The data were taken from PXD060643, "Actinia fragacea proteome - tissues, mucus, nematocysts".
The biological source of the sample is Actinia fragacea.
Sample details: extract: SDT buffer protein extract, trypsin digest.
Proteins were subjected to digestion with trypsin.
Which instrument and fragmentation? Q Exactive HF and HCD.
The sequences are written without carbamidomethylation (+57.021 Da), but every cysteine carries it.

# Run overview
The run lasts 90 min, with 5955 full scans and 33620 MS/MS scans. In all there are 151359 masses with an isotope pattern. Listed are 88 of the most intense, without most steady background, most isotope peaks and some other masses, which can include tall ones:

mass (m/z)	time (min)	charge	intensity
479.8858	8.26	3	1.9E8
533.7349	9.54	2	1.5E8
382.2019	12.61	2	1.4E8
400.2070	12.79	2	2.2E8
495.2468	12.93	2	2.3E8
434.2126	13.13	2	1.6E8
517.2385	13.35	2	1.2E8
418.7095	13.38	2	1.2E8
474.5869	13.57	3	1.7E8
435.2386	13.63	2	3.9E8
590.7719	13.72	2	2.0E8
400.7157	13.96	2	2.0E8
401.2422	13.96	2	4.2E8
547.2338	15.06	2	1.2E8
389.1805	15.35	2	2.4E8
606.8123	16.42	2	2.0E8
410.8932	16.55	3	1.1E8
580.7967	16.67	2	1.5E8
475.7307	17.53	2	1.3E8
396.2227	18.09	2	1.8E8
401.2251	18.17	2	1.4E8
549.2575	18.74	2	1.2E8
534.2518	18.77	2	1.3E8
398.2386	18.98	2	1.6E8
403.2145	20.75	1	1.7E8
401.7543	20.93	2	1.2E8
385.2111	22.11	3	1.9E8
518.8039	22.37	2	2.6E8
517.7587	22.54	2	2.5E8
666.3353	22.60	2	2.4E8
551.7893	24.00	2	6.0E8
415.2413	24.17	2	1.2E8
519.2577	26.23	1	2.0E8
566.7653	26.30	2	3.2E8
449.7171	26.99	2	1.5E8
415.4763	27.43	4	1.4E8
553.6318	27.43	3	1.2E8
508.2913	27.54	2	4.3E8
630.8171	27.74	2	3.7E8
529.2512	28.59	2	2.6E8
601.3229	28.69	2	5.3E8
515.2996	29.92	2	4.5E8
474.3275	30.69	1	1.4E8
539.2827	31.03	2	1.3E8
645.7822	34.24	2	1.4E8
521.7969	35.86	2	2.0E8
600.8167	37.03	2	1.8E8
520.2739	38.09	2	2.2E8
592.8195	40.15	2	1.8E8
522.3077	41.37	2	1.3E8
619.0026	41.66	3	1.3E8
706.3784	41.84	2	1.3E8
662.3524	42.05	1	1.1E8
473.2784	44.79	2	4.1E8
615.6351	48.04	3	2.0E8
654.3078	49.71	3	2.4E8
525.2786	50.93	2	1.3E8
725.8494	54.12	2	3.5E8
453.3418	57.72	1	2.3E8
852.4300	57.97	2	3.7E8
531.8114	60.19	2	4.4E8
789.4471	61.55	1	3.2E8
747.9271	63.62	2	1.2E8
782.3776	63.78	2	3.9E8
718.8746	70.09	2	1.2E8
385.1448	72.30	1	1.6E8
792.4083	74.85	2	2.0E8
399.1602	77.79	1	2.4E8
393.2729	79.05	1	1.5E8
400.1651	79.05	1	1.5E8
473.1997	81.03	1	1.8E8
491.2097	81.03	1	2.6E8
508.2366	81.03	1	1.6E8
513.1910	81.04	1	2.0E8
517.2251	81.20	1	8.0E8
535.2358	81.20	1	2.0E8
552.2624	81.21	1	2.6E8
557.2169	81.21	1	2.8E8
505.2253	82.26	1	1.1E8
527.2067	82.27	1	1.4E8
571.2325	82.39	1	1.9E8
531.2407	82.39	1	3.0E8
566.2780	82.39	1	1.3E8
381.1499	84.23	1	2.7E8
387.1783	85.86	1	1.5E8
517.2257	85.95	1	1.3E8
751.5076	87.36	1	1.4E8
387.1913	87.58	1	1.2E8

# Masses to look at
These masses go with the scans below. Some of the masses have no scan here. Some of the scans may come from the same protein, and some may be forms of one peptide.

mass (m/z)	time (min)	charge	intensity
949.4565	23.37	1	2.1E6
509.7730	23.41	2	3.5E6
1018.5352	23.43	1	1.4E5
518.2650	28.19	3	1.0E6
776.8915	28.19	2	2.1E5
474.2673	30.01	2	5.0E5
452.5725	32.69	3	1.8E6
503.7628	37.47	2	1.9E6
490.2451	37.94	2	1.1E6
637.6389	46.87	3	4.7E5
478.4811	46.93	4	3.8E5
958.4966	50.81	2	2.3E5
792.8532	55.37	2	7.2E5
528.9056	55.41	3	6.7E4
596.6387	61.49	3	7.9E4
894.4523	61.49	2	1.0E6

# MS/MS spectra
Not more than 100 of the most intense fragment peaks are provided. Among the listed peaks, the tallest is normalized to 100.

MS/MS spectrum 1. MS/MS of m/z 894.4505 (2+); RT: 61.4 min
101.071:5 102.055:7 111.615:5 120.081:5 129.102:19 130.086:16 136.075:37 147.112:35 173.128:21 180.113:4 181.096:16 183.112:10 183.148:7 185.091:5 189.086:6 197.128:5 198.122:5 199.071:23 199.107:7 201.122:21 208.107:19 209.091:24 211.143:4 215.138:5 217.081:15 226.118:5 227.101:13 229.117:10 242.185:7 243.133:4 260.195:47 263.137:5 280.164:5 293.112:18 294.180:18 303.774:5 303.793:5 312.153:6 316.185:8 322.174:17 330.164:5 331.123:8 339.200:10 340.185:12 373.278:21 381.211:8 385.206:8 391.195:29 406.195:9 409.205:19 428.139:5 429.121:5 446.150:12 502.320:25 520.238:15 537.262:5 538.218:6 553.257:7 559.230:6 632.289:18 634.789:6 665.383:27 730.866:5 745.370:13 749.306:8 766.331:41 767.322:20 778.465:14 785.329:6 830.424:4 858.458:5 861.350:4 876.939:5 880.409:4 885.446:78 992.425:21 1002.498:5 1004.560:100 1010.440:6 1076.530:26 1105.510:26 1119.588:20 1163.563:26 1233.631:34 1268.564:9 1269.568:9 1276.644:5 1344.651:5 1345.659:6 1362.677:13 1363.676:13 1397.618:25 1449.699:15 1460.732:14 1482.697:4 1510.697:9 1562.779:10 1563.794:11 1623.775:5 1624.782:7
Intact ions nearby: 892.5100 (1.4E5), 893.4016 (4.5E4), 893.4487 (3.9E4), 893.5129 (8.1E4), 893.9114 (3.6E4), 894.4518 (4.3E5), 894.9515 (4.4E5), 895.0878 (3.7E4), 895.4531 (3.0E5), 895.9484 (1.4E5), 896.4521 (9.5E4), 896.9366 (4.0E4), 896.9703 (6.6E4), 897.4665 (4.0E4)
Sequence: QPLSENDPELYEILK
ID confidence: 99%
From: Serine hydroxymethyltransferase (LOC116294984, A0A6P8HQA2, Actinia tenebrosa)
Peak labels:
147.11,y1
260.20,y2
373.28,y3
502.32,y4
665.38,y5
778.47,y6
1004.56,y8
1119.59,y9
1233.63,y10
1362.68,y11
1449.70,y12
1562.78,y13
830.42,y14^2+
226.12,b2
339.20,b3
1010.44,b9
129.10,y1-H2O
130.09,y1-NH3
242.19,y2-H2O
1344.65,y11-H2O
208.11,b2-H2O
209.09,b2-NH3
322.17,b3-NH3
409.21,b4-NH3
537.26,b5-H2O
766.33,b7-H2O
767.32,b7-NH3
992.43,b9-H2O
1105.51,b10-H2O
1268.56,b11-H2O
1269.57,b11-NH3
1397.62,b12-H2O
1510.70,b13-H2O
1623.78,b14-H2O
101.07,a1
198.12,a2
885.45,precursor-H2O^2+
173.13,LS-CO internal
183.11,LS-H2O internal
183.15,PL-CO internal
189.09,SE-CO internal
199.07,SE-H2O internal
199.11,PE-CO internal
201.12,LS internal
211.14,PL internal
215.14,EL-CO internal
217.08,SE internal
227.10,PE internal
243.13,EL internal
293.11,YE internal
312.15,LSE-H2O internal
330.16,LSE internal
331.12,SEN internal
340.19,PEL internal
406.20,ELY internal
446.15,SEND internal
632.29,PELYE internal
745.37,PELYEI internal
102.06,imm. E
136.08,imm. Y
1345.66,y11-H2O iso1
1363.68,y11 iso1
1563.79,y13 iso1
1624.78,b14-H2O iso1

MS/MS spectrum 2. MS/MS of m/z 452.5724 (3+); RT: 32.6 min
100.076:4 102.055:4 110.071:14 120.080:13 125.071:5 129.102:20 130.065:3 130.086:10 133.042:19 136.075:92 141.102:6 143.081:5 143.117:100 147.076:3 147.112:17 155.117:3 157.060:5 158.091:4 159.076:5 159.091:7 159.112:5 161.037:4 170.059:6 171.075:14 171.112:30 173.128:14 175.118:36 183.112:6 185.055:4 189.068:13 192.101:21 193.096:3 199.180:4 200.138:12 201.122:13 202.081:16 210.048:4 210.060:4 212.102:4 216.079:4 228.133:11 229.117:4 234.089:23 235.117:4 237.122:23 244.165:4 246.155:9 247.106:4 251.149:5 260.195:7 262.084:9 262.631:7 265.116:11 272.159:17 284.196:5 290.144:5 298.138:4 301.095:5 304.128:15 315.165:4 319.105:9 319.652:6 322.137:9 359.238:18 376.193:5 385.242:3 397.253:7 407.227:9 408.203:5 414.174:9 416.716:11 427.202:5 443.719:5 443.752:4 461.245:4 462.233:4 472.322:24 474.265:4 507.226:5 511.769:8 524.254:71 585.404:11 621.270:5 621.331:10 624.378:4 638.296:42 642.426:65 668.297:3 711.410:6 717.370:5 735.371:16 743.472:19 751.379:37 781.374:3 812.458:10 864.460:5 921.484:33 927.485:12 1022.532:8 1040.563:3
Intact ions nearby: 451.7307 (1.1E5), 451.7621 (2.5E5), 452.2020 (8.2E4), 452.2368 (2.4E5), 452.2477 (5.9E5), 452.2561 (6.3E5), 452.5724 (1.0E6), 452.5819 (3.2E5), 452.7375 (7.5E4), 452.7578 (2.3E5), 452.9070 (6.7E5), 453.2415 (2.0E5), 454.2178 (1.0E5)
Sequence: AVYTGLLNPHDR
ID confidence: 99%
From: Serine hydroxymethyltransferase (LOC116294984, A0A6P8HQA2, Actinia tenebrosa)
Peak labels:
175.12,y1
290.14,y2
427.20,y3
524.25,y4
262.63,y4^2+
638.30,y5
319.65,y5^2+
751.38,y6
376.19,y6^2+
864.46,y7
921.48,y8
461.25,y8^2+
1022.53,y9
511.77,y9^2+
171.11,b2
158.09,y1-NH3
507.23,y4-NH3
621.27,y5-NH3
143.12,a2
159.08,TG internal
200.14,LN-CO internal
212.10,NP internal
228.13,LN internal
235.12,PH internal
237.12,YT-CO internal
247.11,YT-H2O internal
265.12,YT internal
272.16,TGL internal
284.20,GLL internal
304.13,YTG-H2O internal
322.14,YTG internal
385.24,TGLL internal
110.07,imm. H
136.08,imm. Y

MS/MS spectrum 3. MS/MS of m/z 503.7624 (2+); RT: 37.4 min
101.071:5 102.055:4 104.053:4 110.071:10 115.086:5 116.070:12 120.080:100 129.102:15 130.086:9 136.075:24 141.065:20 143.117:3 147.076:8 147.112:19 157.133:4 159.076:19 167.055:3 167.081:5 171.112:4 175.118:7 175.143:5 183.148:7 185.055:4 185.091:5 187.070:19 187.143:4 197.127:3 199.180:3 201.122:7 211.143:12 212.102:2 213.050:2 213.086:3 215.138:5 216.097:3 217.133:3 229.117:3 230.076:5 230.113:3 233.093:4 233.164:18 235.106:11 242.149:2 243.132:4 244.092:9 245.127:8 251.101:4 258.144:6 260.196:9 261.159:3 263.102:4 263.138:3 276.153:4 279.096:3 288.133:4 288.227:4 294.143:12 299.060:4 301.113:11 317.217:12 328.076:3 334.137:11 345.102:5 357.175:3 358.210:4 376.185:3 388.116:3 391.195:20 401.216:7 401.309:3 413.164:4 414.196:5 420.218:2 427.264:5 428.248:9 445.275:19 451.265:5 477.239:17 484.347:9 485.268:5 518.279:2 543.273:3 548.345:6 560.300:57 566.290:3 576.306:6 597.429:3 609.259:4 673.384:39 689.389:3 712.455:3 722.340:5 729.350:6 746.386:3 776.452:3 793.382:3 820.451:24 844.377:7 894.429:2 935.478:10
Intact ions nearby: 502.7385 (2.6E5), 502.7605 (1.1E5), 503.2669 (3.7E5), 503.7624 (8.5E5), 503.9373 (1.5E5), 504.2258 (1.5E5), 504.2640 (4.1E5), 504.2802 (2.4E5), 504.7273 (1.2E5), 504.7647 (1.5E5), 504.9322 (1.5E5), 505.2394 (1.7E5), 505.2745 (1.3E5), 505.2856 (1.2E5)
Sequence: ADFIDQGLK
ID confidence: 99%
From: Serine hydroxymethyltransferase (LOC116294984, A0A6P8HQA2, Actinia tenebrosa)
Peak labels:
147.11,y1
260.20,y2
317.22,y3
445.28,y4
560.30,y5
673.38,y6
820.45,y7
935.48,y8
187.07,b2
334.14,b3
129.10,y1-H2O
130.09,y1-NH3
427.26,y4-H2O
428.25,y4-NH3
543.27,y5-NH3
159.08,a2
143.12,GL-CO internal
171.11,GL internal
201.12,ID-CO internal
216.10,DQ-CO internal
229.12,ID internal
233.16,FI-CO internal
235.11,DF-CO internal
244.09,DQ internal
261.16,FI internal
263.10,DF internal
301.11,DQG internal
357.18,IDQ internal
376.19,DFI internal
414.20,IDQG internal
101.07,imm. Q
120.08,imm. F

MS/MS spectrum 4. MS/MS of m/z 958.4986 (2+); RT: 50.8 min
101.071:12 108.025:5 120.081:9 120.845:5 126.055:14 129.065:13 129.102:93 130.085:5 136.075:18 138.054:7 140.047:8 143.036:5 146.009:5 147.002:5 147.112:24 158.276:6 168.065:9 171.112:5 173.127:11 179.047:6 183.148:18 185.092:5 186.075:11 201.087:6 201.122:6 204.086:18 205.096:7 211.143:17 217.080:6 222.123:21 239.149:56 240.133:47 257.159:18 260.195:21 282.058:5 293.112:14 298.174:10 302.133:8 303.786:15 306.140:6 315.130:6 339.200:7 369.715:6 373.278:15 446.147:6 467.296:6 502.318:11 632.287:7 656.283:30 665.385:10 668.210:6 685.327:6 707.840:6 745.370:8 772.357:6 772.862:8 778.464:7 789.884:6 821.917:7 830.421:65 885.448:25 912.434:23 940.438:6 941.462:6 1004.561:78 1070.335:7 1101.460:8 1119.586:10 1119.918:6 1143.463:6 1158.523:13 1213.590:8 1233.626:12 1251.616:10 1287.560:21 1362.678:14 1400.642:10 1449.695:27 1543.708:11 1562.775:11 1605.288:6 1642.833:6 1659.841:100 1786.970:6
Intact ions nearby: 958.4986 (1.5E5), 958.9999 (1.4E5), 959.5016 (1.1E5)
Relative to scan 1, the neutral mass is about 128.10 Da heavier. Shared peaks include scan 1's y6, y8, y9, y10, y11, y12, y13 and y14^2+. Shifted by that mass: that scan's b3 to 467.30 (b4 here).
Sequence: KQPLSENDPELYEILK
ID confidence: 99%
From: Serine hydroxymethyltransferase (LOC116294984, A0A6P8HQA2, Actinia tenebrosa)
Peak labels:
147.11,y1
260.20,y2
373.28,y3
502.32,y4
665.39,y5
778.46,y6
1004.56,y8
1119.59,y9
1233.63,y10
1362.68,y11
1449.70,y12
1562.78,y13
1659.84,y14
830.42,y14^2+
257.16,b2
467.30,b4
912.43,b8
1251.62,b11
707.84,b12^2+
1543.71,b13
772.36,b13^2+
885.45,b15^2+
129.10,y1-H2O
130.09,y1-NH3
1642.83,y14-NH3
821.92,y14-NH3^2+
239.15,b2-H2O
240.13,b2-NH3
173.13,LS-CO internal
183.15,PL-CO internal
201.12,LS internal
211.14,PL internal
217.08,SE internal
293.11,YE internal
298.17,PLS internal
339.20,QPL internal
446.15,SEND internal
632.29,PELYE internal
656.28,PLSEND internal
745.37,PELYEI internal
101.07,imm. Q
136.08,imm. Y
772.86,b13^2+ iso1

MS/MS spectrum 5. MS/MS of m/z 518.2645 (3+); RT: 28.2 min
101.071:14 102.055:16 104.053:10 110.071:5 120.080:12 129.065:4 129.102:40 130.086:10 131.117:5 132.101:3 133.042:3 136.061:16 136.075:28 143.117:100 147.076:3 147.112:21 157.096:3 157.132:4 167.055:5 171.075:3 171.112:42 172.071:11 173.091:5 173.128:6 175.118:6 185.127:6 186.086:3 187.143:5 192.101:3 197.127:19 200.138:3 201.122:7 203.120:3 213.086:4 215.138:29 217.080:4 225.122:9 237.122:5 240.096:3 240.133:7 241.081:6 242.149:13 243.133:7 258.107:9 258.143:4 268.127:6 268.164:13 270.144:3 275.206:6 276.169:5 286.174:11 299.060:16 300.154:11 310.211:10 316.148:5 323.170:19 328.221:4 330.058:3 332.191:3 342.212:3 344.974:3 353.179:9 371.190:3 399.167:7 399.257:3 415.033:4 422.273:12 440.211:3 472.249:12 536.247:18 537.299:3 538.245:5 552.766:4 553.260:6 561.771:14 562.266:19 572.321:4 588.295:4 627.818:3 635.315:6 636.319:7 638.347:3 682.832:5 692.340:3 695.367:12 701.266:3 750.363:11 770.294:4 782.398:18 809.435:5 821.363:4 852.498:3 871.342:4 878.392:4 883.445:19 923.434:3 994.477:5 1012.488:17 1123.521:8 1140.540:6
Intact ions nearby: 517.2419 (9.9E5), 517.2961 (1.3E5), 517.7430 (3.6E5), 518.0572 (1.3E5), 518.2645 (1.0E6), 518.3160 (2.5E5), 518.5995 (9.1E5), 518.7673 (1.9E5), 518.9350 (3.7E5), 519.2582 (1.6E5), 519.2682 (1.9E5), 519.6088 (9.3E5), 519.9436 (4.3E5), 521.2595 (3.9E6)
Sequence: GLEIQETSGTDFKK
ID confidence: 99%
From: Serine hydroxymethyltransferase (LOC116294984, A0A6P8HQA2, Actinia tenebrosa)
Peak labels:
147.11,y1
275.21,y2
422.27,y3
537.30,y4
638.35,y5
695.37,y6
782.40,y7
883.45,y8
1012.49,y9
1140.54,y10
171.11,b2
300.15,b3
129.10,y1-H2O
130.09,y1-NH3
994.48,y9-H2O
1123.52,y10-NH3
561.77,y10-H2O^2+
562.27,y10-NH3^2+
682.83,y12-H2O^2+
143.12,a2
353.18,EIQ-H2O internal
371.19,EIQ internal
101.07,imm. Q
102.06,imm. E
120.08,imm. F

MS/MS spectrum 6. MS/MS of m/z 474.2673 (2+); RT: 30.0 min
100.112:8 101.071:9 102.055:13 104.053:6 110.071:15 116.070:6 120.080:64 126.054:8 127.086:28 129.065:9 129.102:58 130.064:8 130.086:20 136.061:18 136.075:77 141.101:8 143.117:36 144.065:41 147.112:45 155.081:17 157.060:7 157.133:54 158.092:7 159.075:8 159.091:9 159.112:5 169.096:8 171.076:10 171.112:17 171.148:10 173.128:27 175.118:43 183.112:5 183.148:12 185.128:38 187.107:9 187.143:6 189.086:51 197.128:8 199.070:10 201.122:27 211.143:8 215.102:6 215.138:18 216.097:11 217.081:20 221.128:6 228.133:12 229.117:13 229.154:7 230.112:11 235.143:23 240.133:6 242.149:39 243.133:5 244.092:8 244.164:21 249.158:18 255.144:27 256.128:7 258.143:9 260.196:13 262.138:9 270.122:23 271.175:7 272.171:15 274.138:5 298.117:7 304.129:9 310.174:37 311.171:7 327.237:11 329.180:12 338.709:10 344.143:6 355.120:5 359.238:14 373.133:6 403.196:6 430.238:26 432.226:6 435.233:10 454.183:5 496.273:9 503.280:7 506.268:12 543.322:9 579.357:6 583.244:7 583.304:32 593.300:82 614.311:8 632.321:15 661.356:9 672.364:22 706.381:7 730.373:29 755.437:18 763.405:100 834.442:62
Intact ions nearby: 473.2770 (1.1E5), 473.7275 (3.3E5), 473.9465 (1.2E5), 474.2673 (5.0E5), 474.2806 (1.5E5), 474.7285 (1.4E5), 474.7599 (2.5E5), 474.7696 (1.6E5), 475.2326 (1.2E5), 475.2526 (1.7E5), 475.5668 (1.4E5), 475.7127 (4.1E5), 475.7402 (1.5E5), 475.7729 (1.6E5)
Sequence: IAGISAYPR
ID confidence: 99%
From: Serine hydroxymethyltransferase (LOC116294984, A0A6P8HQA2, Actinia tenebrosa)
Peak labels:
175.12,y1
272.17,y2
435.23,y3
506.27,y4
593.30,y5
706.38,y6
763.41,y7
834.44,y8
185.13,b2
242.15,b3
158.09,y1-NH3
255.14,y2-NH3
157.13,a2
240.13,GIS-H2O internal
258.14,GIS internal
329.18,AGIS internal
136.08,imm. Y

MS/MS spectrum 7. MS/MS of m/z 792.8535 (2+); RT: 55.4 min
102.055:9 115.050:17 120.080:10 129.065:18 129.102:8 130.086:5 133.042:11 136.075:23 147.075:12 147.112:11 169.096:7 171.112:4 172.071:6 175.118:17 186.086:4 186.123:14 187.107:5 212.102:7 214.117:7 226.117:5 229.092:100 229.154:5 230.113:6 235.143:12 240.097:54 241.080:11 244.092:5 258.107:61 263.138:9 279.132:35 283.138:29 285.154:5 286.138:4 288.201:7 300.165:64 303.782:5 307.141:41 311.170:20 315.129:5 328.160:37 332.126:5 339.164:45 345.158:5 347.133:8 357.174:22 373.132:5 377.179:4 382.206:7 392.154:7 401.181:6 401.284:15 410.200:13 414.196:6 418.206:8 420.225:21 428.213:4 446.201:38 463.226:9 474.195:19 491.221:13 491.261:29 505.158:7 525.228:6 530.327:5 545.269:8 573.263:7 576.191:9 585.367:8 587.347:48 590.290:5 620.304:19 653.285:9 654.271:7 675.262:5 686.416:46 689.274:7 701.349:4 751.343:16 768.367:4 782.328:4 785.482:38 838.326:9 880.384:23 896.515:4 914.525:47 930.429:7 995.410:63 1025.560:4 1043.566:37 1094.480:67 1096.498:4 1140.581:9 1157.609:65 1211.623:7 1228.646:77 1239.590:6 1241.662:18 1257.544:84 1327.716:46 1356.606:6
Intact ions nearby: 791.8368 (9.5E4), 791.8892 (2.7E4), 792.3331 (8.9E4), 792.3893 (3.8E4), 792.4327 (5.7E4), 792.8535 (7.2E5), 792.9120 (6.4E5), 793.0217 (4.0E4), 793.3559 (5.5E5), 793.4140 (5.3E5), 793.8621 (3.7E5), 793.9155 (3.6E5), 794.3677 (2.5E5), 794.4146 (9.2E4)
Sequence: GGNVYVDEMEALCK
ID confidence: 99%
From: Serine hydroxymethyltransferase (LOC116294984, A0A6P8HQA2, Actinia tenebrosa)
Peak labels:
147.11,y1
307.14,y2
420.23,y3
491.26,y4
620.30,y5
751.34,y6
880.38,y7
995.41,y8
1094.48,y9
1257.54,y10
1356.61,y11
115.05,b2
229.09,b3
328.16,b4
491.22,b5
590.29,b6
129.10,y1-H2O
130.09,y1-NH3
474.20,b5-NH3
573.26,b6-NH3
300.17,a4
463.23,a5
332.13,MEA internal
345.16,ALC internal
377.18,NVY internal
505.16,DEME internal
102.06,imm. E
133.04,imm. C(cam)
136.08,imm. Y

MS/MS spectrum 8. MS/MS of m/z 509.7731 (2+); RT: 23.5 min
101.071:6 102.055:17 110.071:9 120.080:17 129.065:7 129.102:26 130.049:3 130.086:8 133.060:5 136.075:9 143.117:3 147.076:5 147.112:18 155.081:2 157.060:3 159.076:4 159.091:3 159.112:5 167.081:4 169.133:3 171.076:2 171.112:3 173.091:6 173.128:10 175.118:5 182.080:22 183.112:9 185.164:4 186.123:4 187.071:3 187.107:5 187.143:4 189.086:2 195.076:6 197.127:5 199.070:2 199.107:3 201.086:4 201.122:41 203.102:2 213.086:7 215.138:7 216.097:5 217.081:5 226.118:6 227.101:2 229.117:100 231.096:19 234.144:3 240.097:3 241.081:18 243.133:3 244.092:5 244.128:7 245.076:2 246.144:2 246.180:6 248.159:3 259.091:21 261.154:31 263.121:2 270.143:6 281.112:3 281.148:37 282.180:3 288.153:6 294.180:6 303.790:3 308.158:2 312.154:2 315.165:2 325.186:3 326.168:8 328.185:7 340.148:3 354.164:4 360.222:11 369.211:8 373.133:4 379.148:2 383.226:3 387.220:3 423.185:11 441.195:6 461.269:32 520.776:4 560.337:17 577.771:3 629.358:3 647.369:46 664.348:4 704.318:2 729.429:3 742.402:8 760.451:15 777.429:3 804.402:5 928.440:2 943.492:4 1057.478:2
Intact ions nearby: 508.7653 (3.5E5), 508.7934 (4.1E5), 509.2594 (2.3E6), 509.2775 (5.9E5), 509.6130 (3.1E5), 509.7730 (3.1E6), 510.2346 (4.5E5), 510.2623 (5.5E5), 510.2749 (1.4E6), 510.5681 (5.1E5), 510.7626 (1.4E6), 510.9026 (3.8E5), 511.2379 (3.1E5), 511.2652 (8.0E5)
Sequence: EEISVTVNK
ID confidence: 99%
From: Serine hydroxymethyltransferase (LOC116294984, A0A6P8HQA2, Actinia tenebrosa)
Peak labels:
147.11,y1
261.15,y2
360.22,y3
461.27,y4
560.34,y5
647.37,y6
760.45,y7
259.09,b2
129.10,y1-H2O
130.09,y1-NH3
244.13,y2-NH3
629.36,y6-H2O
241.08,b2-H2O
354.16,b3-H2O
441.20,b4-H2O
102.06,a1
231.10,a2
270.14,SVT-H2O internal
288.15,SVT internal
315.17,TVN internal
387.22,SVTV internal

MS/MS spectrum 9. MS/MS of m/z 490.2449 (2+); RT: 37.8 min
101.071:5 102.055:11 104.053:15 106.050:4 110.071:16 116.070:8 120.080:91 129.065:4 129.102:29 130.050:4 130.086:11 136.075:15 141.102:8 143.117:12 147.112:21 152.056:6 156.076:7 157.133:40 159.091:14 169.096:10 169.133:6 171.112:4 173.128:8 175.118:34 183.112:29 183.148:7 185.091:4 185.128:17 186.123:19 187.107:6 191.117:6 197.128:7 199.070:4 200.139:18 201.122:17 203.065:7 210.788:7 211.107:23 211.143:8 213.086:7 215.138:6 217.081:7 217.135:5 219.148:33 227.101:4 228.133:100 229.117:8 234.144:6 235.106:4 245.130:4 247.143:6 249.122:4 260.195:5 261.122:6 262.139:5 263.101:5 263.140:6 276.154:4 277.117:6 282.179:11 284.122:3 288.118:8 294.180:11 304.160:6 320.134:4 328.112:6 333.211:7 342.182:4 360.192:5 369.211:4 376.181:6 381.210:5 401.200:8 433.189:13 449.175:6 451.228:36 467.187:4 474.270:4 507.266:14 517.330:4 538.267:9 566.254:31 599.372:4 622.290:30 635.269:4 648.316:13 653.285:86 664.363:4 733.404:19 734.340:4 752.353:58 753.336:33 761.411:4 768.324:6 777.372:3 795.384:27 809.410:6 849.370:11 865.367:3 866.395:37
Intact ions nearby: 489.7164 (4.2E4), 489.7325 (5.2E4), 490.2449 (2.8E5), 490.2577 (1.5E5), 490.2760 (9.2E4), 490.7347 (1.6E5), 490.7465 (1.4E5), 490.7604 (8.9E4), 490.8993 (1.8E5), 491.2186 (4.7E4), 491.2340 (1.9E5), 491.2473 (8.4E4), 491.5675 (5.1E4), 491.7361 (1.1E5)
Sequence: LNVSDFER
ID confidence: 99%
From: Serine hydroxymethyltransferase (LOC116294984, A0A6P8HQA2, Actinia tenebrosa)
Peak labels:
175.12,y1
304.16,y2
451.23,y3
566.25,y4
653.29,y5
752.35,y6
866.40,y7
228.13,b2
635.27,y5-H2O
734.34,y6-H2O
849.37,y7-NH3
211.11,b2-NH3
200.14,a2
102.06,imm. E
120.08,imm. F

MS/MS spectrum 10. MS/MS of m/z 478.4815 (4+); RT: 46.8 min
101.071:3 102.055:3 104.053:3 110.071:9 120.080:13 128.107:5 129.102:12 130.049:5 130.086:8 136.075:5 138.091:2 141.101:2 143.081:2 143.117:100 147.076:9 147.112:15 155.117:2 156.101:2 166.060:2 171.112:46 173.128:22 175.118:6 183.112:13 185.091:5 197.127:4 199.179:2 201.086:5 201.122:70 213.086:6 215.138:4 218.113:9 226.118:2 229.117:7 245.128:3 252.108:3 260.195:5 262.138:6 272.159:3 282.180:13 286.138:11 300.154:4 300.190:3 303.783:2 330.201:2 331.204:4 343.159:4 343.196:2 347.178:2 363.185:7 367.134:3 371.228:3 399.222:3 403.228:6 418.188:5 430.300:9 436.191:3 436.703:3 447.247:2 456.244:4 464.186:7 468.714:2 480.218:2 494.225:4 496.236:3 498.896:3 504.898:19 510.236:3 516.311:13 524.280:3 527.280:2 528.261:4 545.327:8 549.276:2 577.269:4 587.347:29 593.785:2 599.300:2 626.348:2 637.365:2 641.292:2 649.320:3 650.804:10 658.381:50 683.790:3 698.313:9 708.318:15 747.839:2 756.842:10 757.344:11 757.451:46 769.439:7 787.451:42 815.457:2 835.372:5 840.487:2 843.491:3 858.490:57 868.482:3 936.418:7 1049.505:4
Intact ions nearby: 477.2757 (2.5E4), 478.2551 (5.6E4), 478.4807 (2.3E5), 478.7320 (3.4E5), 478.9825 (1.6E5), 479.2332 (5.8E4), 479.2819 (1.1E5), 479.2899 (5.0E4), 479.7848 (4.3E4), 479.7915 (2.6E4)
Sequence: GLDLPDGGHLTHGFMTDK
ID confidence: 99%
From: Serine hydroxymethyltransferase (LOC116294984, A0A6P8HQA2, Actinia tenebrosa)
Peak labels:
147.11,y1
262.14,y2
363.19,y3
494.23,y4
641.29,y5
698.31,y6
835.37,y7
418.19,y7^2+
936.42,y8
468.71,y8^2+
1049.51,y9
593.79,y10^2+
650.80,y12^2+
708.32,y13^2+
756.84,y14^2+
504.90,y14^3+
171.11,b2
286.14,b3
399.22,b4
129.10,y1-H2O
130.09,y1-NH3
747.84,y14-H2O^2+
143.12,a2
371.23,a4
252.11,GGH internal
367.13,DGGH internal
464.19,PDGGH internal
577.27,PDGGHL internal
104.05,imm. M
110.07,imm. H
120.08,imm. F
757.34,y14^2+ iso1

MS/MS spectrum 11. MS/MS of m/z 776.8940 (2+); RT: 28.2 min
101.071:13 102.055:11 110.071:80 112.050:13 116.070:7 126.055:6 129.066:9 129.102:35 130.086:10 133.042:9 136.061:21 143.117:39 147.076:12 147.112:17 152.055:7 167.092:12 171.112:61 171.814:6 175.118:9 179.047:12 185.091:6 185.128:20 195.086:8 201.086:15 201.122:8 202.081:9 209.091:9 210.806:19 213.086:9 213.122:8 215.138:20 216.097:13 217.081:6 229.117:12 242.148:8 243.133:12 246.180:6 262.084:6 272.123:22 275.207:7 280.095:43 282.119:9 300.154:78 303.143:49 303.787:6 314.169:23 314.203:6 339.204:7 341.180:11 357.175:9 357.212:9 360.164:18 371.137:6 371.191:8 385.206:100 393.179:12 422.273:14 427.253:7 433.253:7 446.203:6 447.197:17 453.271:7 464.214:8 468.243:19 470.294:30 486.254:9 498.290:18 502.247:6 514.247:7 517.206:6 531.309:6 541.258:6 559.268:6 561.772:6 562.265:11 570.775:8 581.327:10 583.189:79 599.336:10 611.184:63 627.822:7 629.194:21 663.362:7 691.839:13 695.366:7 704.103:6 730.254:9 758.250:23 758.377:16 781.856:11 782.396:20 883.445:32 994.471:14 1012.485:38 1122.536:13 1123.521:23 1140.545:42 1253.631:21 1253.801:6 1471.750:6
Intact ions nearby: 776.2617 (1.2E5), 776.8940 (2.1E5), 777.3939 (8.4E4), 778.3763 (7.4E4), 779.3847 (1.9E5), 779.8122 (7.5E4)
Same neutral mass as scan 5, at another charge and at about the same time. The peaks in common include that scan's y1, y2, y3, y6, y7, y8, y9 and y10.
Sequence: GLEIQETSGTDFKK
ID confidence: 99%
From: Serine hydroxymethyltransferase (LOC116294984, A0A6P8HQA2, Actinia tenebrosa)
Peak labels:
147.11,y1
275.21,y2
422.27,y3
695.37,y6
782.40,y7
883.45,y8
1012.49,y9
1140.55,y10
570.78,y10^2+
1253.63,y11
691.84,y12^2+
171.11,b2
300.15,b3
129.10,y1-H2O
130.09,y1-NH3
994.47,y9-H2O
1122.54,y10-H2O
1123.52,y10-NH3
561.77,y10-H2O^2+
562.27,y10-NH3^2+
143.12,a2
371.19,EIQ internal
101.07,imm. Q
102.06,imm. E

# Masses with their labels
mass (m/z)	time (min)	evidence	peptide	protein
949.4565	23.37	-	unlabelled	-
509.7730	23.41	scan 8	EEISVTVNK	Serine hydroxymethyltransferase (A0A6P8HQA2)
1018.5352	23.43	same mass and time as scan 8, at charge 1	EEISVTVNK	Serine hydroxymethyltransferase (A0A6P8HQA2)
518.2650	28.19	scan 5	GLEIQETSGTDFKK	Serine hydroxymethyltransferase (A0A6P8HQA2)
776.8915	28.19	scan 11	GLEIQETSGTDFKK	Serine hydroxymethyltransferase (A0A6P8HQA2)
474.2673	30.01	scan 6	IAGISAYPR	Serine hydroxymethyltransferase (A0A6P8HQA2)
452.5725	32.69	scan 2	AVYTGLLNPHDR	Serine hydroxymethyltransferase (A0A6P8HQA2)
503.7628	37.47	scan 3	ADFIDQGLK	Serine hydroxymethyltransferase (A0A6P8HQA2)
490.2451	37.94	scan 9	LNVSDFER	Serine hydroxymethyltransferase (A0A6P8HQA2)
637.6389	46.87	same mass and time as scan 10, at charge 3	GLDLPDGGHLTHGFMTDK	Serine hydroxymethyltransferase (A0A6P8HQA2)
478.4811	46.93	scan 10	GLDLPDGGHLTHGFMTDK	Serine hydroxymethyltransferase (A0A6P8HQA2)
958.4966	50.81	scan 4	KQPLSENDPELYEILK	Serine hydroxymethyltransferase (A0A6P8HQA2)
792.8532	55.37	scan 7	GGNVYVDEMEALCK	Serine hydroxymethyltransferase (A0A6P8HQA2)
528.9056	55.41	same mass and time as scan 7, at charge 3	GGNVYVDEMEALCK	Serine hydroxymethyltransferase (A0A6P8HQA2)
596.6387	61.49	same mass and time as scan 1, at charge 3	QPLSENDPELYEILK	Serine hydroxymethyltransferase (A0A6P8HQA2)
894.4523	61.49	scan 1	QPLSENDPELYEILK	Serine hydroxymethyltransferase (A0A6P8HQA2)

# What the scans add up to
- Scans 1, 2, 3, 4, 5, 6, 7, 8, 9, 10 and 11: 10 peptides of Serine hydroxymethyltransferase (LOC116294984, A0A6P8HQA2, Actinia tenebrosa). These scans cover residues 16-31, 77-90, 119-130, 133-150, 192-200, 370-378, 405-412, 414-422 and 424-437 of its 473 residues.